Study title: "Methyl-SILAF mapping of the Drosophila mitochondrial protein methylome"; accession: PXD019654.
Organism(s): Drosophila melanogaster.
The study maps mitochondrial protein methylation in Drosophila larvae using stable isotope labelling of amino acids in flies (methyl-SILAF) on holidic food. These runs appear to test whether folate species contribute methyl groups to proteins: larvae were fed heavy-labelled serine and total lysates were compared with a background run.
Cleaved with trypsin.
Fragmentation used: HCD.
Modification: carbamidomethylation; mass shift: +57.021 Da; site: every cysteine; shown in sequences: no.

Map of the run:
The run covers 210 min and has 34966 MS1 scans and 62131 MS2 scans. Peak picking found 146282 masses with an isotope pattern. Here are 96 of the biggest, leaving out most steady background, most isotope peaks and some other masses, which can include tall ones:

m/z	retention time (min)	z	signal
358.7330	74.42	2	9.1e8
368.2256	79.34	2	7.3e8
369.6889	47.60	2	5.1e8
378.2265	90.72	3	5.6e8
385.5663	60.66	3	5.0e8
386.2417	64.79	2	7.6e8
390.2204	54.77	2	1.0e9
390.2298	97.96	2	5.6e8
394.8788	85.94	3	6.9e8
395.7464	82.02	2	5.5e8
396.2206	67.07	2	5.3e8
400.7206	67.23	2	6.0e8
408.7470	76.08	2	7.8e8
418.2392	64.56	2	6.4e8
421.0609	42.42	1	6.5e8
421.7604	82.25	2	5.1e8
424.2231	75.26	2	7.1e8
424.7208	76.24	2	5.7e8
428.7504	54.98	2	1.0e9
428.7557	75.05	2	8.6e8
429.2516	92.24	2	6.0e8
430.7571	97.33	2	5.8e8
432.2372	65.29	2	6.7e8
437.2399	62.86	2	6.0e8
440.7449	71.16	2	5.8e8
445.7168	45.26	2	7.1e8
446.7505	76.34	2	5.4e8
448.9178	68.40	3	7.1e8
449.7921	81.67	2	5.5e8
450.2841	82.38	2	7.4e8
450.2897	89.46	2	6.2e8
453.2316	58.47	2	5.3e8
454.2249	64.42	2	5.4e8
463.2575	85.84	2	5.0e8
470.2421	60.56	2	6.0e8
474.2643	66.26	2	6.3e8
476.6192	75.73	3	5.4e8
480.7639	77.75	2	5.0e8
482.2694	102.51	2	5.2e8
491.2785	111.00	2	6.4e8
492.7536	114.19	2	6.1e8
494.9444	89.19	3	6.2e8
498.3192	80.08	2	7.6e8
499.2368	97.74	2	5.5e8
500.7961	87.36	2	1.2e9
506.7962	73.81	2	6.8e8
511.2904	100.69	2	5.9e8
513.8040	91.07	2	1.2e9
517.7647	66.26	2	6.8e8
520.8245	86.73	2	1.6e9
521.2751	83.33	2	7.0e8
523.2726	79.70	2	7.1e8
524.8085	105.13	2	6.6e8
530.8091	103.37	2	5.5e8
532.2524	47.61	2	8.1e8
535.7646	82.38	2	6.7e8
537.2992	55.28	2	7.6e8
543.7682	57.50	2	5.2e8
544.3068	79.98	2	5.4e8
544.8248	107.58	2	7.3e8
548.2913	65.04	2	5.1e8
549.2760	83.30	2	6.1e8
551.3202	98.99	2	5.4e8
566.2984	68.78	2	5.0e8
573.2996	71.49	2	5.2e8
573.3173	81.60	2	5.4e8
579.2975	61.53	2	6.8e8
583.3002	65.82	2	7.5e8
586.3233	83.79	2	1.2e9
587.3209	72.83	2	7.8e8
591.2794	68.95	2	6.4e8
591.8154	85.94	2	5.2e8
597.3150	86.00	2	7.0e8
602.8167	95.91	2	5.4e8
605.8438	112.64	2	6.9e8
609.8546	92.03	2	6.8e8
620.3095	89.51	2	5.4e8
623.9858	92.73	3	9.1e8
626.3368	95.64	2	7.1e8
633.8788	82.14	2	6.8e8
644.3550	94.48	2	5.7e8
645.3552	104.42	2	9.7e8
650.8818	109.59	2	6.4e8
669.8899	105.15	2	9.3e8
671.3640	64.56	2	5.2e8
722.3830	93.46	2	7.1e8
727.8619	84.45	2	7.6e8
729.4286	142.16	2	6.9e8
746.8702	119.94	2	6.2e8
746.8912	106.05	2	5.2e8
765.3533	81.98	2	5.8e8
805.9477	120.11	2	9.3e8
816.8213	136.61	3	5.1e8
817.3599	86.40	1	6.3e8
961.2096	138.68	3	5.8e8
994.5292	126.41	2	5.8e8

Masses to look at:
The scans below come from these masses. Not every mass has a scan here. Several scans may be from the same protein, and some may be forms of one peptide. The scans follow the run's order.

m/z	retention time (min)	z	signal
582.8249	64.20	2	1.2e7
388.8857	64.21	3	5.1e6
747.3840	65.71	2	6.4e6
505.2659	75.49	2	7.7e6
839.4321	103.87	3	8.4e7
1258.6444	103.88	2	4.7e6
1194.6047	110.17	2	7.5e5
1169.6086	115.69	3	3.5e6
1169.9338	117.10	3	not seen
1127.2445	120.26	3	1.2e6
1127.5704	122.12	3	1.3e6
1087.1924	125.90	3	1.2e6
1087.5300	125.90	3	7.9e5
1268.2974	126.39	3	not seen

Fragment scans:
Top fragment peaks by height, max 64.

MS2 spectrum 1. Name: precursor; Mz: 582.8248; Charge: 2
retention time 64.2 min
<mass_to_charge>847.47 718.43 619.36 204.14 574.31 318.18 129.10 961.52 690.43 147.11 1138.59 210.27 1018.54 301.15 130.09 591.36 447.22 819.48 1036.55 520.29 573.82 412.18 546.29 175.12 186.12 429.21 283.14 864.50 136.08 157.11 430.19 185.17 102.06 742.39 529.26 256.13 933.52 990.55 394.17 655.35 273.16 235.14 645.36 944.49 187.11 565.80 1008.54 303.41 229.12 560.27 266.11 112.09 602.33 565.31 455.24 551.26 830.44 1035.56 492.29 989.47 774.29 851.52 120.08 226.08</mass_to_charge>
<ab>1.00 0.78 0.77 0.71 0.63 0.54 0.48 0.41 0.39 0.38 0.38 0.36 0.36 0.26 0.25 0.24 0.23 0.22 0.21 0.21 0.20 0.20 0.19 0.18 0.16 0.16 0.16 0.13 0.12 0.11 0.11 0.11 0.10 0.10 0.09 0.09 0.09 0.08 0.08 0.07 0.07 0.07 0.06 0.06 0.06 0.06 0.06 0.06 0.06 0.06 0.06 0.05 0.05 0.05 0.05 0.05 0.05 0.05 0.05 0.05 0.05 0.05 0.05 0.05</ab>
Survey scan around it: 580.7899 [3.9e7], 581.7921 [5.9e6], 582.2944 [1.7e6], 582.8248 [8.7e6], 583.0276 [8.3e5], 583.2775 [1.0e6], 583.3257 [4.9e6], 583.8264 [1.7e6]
Candidate sequences:
  RYSLVVENGK (99%)
Protein: Peroxiredoxin-5 (Prx5, Q960M4)
Peak identities: 102.06 is immonium E; 112.09 is immonium R-NH3; 129.10 is y1-H2O; 130.09 is y1-NH3; 136.08 is immonium Y; 147.11 is y1; 186.12 is y2-H2O; 187.11 is y2-NH3; 204.14 is y2; 229.12 is internal VE; 301.15 is y3-NH3; 318.18 is y3; 429.21 is y4-H2O; 430.19 is y4-NH3; 447.22 is y4; 492.29 is a4; 520.29 is b4; 529.26 is y5-NH3; 546.29 is y5; 573.82 is prec-H2O++; 574.31 is prec-NH3++; 591.36 is a5; 602.33 is b5-NH3; 619.36 is b5; 645.36 is y6; 690.43 is a6; 718.43 is b6; 819.48 is a7; 830.44 is b7-NH3; 847.47 is b7; 933.52 is a8; 944.49 is b8-NH3; 961.52 is b8; 1008.54 is y9; 1018.54 is b9

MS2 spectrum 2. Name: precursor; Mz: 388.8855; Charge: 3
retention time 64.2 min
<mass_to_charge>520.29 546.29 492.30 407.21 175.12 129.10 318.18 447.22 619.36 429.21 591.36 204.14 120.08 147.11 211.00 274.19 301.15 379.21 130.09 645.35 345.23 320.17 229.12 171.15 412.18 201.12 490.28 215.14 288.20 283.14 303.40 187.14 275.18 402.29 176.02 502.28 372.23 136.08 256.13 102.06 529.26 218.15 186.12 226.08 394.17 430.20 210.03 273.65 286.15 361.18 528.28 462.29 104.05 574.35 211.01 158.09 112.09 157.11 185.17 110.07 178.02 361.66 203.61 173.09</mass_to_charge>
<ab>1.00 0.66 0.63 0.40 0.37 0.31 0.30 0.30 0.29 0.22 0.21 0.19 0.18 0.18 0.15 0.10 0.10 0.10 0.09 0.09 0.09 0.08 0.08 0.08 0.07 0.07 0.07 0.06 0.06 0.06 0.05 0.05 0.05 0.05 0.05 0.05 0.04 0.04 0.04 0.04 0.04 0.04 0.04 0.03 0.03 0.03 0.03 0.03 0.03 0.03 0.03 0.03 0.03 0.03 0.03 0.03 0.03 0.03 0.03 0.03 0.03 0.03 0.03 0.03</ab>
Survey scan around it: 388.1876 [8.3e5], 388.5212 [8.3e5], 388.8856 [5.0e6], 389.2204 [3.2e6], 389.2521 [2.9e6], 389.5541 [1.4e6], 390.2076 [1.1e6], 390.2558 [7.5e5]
The same neutral mass as scan 1, in a different charge state and at about the same time. The peaks in common include that scan's b4, b5, y1, y2, y3, y4, y5 and y6.
Candidate sequences:
  RYSLVVENGK (99%)
Protein: Peroxiredoxin-5 (Prx5, Q960M4)
Peak identities: 102.06 is immonium E; 112.09 is immonium R-NH3; 129.10 is y1-H2O; 130.09 is y1-NH3; 136.08 is immonium Y; 147.11 is y1; 186.12 is y2-H2O; 201.12 is internal SL; 204.14 is y2; 229.12 is internal VE; 273.65 is y5++; 301.15 is y3-NH3; 318.18 is y3; 320.17 is b2; 379.21 is a3; 407.21 is b3; 429.21 is y4-H2O; 430.20 is y4-NH3; 447.22 is y4; 492.30 is a4; 502.28 is b4-H2O; 520.29 is b4; 528.28 is y5-H2O; 529.26 is y5-NH3; 546.29 is y5; 591.36 is a5; 619.36 is b5; 645.35 is y6

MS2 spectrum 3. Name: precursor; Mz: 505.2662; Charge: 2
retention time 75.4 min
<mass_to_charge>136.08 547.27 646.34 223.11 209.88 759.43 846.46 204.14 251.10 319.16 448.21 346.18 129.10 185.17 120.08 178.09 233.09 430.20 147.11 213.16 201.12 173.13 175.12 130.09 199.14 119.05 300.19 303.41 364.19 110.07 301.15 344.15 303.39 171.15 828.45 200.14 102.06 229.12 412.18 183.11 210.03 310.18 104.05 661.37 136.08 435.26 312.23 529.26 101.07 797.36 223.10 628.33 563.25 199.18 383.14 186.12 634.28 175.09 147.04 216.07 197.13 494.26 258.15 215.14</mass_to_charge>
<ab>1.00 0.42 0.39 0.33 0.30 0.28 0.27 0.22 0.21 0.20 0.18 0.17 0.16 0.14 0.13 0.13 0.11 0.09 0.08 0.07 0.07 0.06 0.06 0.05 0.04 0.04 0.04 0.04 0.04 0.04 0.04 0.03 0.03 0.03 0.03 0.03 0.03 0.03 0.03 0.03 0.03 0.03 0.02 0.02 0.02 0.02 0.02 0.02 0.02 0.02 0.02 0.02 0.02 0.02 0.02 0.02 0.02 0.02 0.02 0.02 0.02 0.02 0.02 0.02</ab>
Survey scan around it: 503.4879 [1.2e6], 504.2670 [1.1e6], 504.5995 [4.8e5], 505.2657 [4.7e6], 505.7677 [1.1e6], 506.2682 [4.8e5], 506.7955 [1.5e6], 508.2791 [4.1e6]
Candidate sequences:
  YSLVVEN[+0.9840]GK (99%)
Protein: Peroxiredoxin-5 (Prx5, Q960M4)
Peak identities: 102.06 is immonium E; 129.10 is y1-H2O; 130.09 is y1-NH3; 136.08 is immonium Y; 147.11 is y1; 171.15 is internal VV-CO; 173.13 is internal SL-CO; 183.11 is internal SL-H2O; 185.17 is internal LV-CO; 186.12 is y2-H2O; 199.14 is internal VV; 201.12 is internal SL; 204.14 is y2; 213.16 is internal LV; 223.11 is a2; 229.12 is internal VE; 233.09 is b2-H2O; 251.10 is b2; 300.19 is internal SLV; 301.15 is y3-H2O; 312.23 is internal LVV; 319.16 is y3; 344.15 is internal VEN[+0.9840]; 346.18 is b3-H2O; 364.19 is b3; 430.20 is y4-H2O; 448.21 is y4; 529.26 is y5-H2O; 547.27 is y5; 628.33 is y6-H2O; 646.34 is y6; 759.43 is y7; 828.45 is y8-H2O; 846.46 is y8

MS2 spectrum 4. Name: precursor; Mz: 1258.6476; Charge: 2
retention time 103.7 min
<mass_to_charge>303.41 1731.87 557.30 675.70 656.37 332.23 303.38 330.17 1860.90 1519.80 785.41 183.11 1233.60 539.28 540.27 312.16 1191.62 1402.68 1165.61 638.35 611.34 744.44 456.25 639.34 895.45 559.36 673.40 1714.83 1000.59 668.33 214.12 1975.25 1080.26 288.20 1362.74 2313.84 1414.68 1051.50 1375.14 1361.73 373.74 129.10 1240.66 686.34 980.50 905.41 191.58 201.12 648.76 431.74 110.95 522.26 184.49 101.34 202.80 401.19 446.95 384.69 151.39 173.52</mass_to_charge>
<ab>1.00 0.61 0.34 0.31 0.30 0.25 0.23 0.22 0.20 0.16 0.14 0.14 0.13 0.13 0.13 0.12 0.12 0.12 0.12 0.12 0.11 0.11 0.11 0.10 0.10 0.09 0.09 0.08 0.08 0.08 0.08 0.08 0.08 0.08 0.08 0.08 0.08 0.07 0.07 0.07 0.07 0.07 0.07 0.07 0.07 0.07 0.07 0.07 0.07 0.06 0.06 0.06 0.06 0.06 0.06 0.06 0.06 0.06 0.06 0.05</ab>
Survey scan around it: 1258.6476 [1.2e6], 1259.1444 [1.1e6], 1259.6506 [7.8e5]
Candidate sequences:
  VTELNVEPDGTGLSCSLANNIGKK (99%)
Protein: Peroxiredoxin-5 (Prx5, Q960M4)
Peak identities: 129.10 is y1-H2O; 183.11 is b2-H2O; 201.12 is b2; 214.12 is internal NV; 312.16 is b3-H2O; 330.17 is b3; 332.23 is y3; 456.25 is internal ELNV; 539.28 is b5-H2O; 540.27 is b5-NH3; 557.30 is b5; 559.36 is y5; 638.35 is b6-H2O; 639.34 is b6-NH3; 656.37 is b6; 673.40 is y6; 744.44 is y7; 785.41 is b7; 980.50 is y19++; 1191.62 is y11; 1361.73 is y13; 1362.74 is y13 iso1; 1519.80 is y15; 1731.87 is y17; 1860.90 is y18

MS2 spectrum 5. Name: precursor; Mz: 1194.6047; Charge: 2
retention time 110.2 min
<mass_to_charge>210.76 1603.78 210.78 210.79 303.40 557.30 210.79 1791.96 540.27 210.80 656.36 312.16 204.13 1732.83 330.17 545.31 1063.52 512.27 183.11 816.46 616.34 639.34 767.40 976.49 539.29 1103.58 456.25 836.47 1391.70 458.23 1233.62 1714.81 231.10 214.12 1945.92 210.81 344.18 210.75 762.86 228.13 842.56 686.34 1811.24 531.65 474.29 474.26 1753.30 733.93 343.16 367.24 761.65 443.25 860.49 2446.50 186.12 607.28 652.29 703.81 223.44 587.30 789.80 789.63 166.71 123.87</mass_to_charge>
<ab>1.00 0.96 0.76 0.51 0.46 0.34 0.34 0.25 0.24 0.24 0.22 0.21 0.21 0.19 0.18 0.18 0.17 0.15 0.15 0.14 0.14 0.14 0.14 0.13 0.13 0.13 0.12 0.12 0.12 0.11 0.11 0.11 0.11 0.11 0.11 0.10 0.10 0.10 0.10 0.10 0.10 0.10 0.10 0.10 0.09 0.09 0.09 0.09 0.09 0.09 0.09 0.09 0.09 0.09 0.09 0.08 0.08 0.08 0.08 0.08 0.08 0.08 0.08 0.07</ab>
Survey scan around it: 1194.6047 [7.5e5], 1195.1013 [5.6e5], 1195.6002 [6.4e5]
Against scan 4, this peptide measures about 128.09 Da lighter. The peaks in common include that scan's b3, b5 and b6. Moved by the same mass: that scan's y6 to 545.31 (y5 here), y7 to 616.34 (y6 here), y11 to 1063.52 (y10 here), y13 to 1233.62 (y12 here), y15 to 1391.70 (y14 here).
Candidate sequences:
  VTELNVEPDGTGLSCSLANNIGK (90%)
Protein: Peroxiredoxin-5 (Prx5, Q960M4)
Peak identities: 183.11 is b2-H2O; 186.12 is y2-H2O; 204.13 is y2; 312.16 is b3-H2O; 330.17 is b3; 343.16 is internal NVE; 344.18 is internal TEL; 443.25 is b4; 456.25 is internal ELNV; 458.23 is internal TELN; 539.29 is b5-H2O; 540.27 is b5-NH3; 545.31 is y5; 557.30 is b5; 616.34 is y6; 639.34 is b6-NH3; 656.36 is b6; 767.40 is b7-H2O; 816.46 is y8; 976.49 is y9; 1063.52 is y10; 1233.62 is y12; 1391.70 is y14; 1603.78 is y16; 1714.81 is y17-H2O; 1732.83 is y17; 1945.92 is y19

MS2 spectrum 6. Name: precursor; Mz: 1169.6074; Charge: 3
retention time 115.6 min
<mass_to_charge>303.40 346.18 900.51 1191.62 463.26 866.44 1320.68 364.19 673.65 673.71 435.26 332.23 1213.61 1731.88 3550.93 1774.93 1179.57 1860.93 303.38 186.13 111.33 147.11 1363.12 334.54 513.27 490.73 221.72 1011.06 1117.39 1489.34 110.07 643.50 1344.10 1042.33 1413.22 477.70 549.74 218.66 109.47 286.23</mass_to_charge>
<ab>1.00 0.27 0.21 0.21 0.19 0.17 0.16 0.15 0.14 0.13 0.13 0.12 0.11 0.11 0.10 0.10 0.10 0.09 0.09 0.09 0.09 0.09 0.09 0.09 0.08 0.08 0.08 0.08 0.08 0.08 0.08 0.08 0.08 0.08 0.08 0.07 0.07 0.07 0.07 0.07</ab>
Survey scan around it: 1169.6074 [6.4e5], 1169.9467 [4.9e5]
Candidate sequences:
  YSLVVENGKVTELNVEPDGTGLSCSLANNIGKK with an M+1 precursor (50%)
  YSLVVEN[+0.9840]GKVTELNVEPDGTGLSCSLANNIGKK (10%)
The 1 Da shift has two readings: isotope or deamidation.
Protein: Peroxiredoxin-5 (Prx5, Q960M4), if the peptide is right
Peak identities, taking the likeliest candidate: 147.11 is y1; 332.23 is y3; 346.18 is b3-H2O; 364.19 is b3; 435.26 is a4; 463.26 is b4; 866.44 is y17++; 1191.62 is y11; 1731.88 is y17; 1774.93 is b16; 1860.93 is y18

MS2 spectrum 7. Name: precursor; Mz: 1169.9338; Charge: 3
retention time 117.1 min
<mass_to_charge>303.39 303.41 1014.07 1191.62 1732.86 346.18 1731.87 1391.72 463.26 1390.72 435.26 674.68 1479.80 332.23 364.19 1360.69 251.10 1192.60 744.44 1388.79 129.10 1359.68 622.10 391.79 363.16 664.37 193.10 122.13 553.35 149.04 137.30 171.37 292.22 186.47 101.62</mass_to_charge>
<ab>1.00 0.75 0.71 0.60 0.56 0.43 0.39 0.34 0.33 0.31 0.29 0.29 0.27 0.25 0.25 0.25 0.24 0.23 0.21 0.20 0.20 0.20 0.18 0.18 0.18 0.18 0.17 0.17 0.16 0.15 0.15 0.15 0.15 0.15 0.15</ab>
Candidate sequences:
  YSLVVEN[+0.9840]GKVTELNVEPDGTGLSCSLANNIGKK with an M+1 precursor (45%)
  YSLVVENGKVTELN[+0.9840]VEPDGTGLSCSLANNIGKK with an M+1 precursor (10%)
Protein: Peroxiredoxin-5 (Prx5, Q960M4), if the peptide is right
Peak identities, taking the likeliest candidate: 129.10 is y1-H2O; 251.10 is b2; 332.23 is y3; 346.18 is b3-H2O; 364.19 is b3; 435.26 is a4; 463.26 is b4; 744.44 is y7; 1191.62 is b11; 1731.87 is y17

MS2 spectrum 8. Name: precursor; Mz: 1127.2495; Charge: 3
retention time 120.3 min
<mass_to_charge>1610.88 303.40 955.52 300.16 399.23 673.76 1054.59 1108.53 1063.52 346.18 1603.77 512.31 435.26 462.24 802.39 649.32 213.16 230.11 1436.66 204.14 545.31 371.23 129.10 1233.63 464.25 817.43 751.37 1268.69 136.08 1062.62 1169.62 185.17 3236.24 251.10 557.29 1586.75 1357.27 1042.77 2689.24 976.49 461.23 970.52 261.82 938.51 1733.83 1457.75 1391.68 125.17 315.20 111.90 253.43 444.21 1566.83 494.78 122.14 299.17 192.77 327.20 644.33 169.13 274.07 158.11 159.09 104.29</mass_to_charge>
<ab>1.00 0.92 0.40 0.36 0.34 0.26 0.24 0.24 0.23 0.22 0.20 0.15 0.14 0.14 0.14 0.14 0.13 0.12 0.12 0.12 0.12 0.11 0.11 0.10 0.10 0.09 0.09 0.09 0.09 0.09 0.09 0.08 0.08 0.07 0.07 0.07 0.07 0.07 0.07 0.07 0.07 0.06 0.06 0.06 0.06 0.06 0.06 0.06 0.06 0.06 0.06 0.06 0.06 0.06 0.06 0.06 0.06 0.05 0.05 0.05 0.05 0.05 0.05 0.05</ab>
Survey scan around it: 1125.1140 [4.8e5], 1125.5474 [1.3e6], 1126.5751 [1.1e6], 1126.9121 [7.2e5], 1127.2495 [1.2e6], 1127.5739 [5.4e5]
Candidate sequences:
  YSLVVENGKVTELNVEPDGTGLSCSLANNIGK with an M+2 precursor (70%)
  YSLVVEN[+0.9840]GKVTELNVEPDGTGLSCSLANNIGK with an M+1 precursor (15%)
The 1 Da shift has two readings: isotope or deamidation.
Protein: Peroxiredoxin-5 (Prx5, Q960M4)
Peak identities, taking the likeliest candidate: 129.10 is y1-H2O; 136.08 is immonium Y; 204.14 is y2; 251.10 is b2; 299.17 is internal LAN; 327.20 is internal LNV; 346.18 is b3-H2O; 545.31 is y5; 802.39 is y16++; 976.49 is y9; 1063.52 is y10; 1233.63 is y12; 1586.75 is y16-NH3; 1603.77 is y16

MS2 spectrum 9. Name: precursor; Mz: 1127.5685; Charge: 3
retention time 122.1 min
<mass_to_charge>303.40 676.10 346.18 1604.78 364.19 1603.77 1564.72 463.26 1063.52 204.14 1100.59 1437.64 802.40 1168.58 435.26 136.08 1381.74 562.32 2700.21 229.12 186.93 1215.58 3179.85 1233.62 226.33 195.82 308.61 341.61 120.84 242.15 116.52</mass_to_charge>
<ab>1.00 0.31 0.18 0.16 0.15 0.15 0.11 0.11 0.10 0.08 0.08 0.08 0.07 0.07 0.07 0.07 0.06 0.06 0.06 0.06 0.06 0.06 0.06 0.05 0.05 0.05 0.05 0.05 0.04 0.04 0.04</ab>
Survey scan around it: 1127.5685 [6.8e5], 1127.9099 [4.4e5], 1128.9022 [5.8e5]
Candidate sequences:
  YSLVVEN[+0.9840]GKVTELNVEPDGTGLSCSLANNIGK with an M+2 precursor (50%)
  YSLVVENGKVTELN[+0.9840]VEPDGTGLSCSLANNIGK with an M+2 precursor (10%)
Protein: Peroxiredoxin-5 (Prx5, Q960M4), if the peptide is right
Peak identities, taking the likeliest candidate: 136.08 is immonium Y; 204.14 is y2; 346.18 is b3-H2O; 364.19 is b3; 435.26 is a4; 463.26 is b4; 562.32 is b5; 802.40 is y16++; 1063.52 is y10; 1233.62 is y12; 1603.77 is y16; 1604.78 is y16 iso1

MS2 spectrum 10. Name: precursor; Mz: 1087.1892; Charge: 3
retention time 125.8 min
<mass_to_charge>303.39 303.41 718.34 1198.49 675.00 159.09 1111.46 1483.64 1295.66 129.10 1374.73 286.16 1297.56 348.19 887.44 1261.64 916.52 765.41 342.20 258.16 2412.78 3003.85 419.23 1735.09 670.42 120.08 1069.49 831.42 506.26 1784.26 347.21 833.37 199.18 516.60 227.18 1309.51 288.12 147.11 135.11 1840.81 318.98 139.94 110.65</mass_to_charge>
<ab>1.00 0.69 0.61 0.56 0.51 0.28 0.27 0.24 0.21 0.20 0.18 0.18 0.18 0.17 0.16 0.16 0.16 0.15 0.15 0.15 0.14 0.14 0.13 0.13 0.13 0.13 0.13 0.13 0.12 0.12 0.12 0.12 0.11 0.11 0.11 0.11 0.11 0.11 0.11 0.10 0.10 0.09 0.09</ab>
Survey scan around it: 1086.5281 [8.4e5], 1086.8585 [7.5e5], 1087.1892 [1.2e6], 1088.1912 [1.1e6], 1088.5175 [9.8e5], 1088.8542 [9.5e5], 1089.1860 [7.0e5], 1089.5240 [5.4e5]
Candidate sequences:
  FGGIAYRPVDGQITEGIWVSYDDPDSASNK with an M+2 precursor (90%)
Protein: Chitinase-like protein Idgf2 (Idgf2, Q9V3D4)
Peak identities: 120.08 is immonium F; 129.10 is y1-H2O; 147.11 is y1; 159.09 is immonium W; 288.12 is internal TEG; 348.19 is y3; 419.23 is y4; 506.26 is y5; 718.34 is y7; 765.41 is b7; 831.42 is b16++; 833.37 is y8; 1111.46 is y10; 1198.49 is y11; 1261.64 is b12; 1297.56 is y12; 1374.73 is b13; 1483.64 is y13

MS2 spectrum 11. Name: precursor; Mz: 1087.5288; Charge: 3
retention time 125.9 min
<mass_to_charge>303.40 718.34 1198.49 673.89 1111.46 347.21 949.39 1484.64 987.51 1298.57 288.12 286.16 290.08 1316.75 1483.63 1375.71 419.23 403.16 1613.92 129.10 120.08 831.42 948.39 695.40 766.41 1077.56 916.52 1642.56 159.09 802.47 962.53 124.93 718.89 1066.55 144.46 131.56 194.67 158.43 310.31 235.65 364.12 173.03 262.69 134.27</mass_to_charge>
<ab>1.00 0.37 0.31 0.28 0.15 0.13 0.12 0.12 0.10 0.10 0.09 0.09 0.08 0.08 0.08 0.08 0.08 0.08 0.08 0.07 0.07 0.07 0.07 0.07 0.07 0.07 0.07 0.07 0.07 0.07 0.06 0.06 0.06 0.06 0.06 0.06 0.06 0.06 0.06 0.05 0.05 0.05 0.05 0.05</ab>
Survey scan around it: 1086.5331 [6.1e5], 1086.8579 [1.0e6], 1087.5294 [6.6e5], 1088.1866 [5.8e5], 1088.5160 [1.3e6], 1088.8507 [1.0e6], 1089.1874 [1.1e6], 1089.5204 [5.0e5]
Candidate sequences:
  FGGIAYRPVDGQITEGIWVSYDDPDSASNK with an M+3 precursor (60%)
Protein: Chitinase-like protein Idgf2 (Idgf2, Q9V3D4), if the peptide is right
Peak identities: 120.08 is immonium F; 129.10 is y1-H2O; 159.09 is immonium W; 288.12 is internal TEG; 419.23 is y4; 718.34 is y7; 831.42 is b16++; 948.39 is y9; 949.39 is y9 iso1; 1111.46 is y10; 1198.49 is y11; 1483.63 is y13; 1484.64 is y13 iso1

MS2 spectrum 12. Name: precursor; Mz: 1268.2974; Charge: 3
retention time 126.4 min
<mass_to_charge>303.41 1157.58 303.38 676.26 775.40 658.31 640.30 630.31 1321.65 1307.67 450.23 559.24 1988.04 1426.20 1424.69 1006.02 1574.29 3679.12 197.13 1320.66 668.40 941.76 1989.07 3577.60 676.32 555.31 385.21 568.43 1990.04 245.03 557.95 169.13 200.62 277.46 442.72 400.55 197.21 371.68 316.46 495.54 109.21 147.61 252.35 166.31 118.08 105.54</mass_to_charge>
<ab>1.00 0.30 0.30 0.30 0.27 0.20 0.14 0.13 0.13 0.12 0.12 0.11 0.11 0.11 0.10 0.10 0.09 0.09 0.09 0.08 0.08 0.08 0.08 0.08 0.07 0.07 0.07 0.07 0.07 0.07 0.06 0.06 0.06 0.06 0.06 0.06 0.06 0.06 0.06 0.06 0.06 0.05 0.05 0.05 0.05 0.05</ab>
Candidate sequences:
  DSGLEGVPVVPETSGPAPEGFQSQKPGLLSYAEICGK with an M+2 precursor (20%)
  DSGLEGVPVVPETSGPAPEGFQSQ[+0.9840]KPGLLSYAEICGK with an M+1 precursor (20%)
  DSGLEGVPVVPETSGPAPEGFQ[+0.9840]SQKPGLLSYAEICGK with an M+1 precursor (15%)
The 1 Da shift has two readings: isotope or deamidation.
Protein: Chitinase-like protein Idgf2 (Idgf2, Q9V3D4), if the peptide is right
Peak identities, taking the likeliest candidate: 559.24 is b6; 630.31 is a7; 640.30 is b7-H2O; 658.31 is b7; 1307.67 is y12; 1424.69 is b15

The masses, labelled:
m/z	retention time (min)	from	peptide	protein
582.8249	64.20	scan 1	RYSLVVENGK	Prx5
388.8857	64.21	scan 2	RYSLVVENGK	Prx5
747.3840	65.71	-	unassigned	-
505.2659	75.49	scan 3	YSLVVEN[+0.9840]GK	Prx5
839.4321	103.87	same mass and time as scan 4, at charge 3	VTELNVEPDGTGLSCSLANNIGKK	Prx5
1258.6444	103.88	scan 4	VTELNVEPDGTGLSCSLANNIGKK	Prx5
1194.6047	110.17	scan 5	VTELNVEPDGTGLSCSLANNIGK	Prx5
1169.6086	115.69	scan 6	YSLVVENGKVTELNVEPDGTGLSCSLANNIGKK with an M+1 precursor (uncertain)	Prx5, if the peptide is right
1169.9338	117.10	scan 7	YSLVVEN[+0.9840]GKVTELNVEPDGTGLSCSLANNIGKK with an M+1 precursor (only a guess)	Prx5, if the peptide is right
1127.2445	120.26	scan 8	YSLVVENGKVTELNVEPDGTGLSCSLANNIGK with an M+2 precursor (uncertain)	Prx5
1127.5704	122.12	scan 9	YSLVVEN[+0.9840]GKVTELNVEPDGTGLSCSLANNIGK with an M+2 precursor (only a guess)	Prx5, if the peptide is right
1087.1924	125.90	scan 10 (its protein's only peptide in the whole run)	FGGIAYRPVDGQITEGIWVSYDDPDSASNK with an M+2 precursor	Idgf2 (rests on one peptide)
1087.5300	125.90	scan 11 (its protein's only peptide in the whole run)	FGGIAYRPVDGQITEGIWVSYDDPDSASNK with an M+3 precursor (uncertain)	Idgf2, if the peptide is right (rests on one peptide)
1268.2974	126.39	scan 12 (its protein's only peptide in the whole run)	DSGLEGVPVVPETSGPAPEGFQSQKPGLLSYAEICGK with an M+2 precursor (only a guess)	Idgf2, if the peptide is right (rests on one peptide)

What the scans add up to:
- Scans 1, 2, 3, 4, 5 and 8: 5 peptides of Peroxiredoxin-5 (Prx5, Q960M4). These scans cover residues 157-190 of its 190 residues. Scans 6, 7 and 9 may belong here too.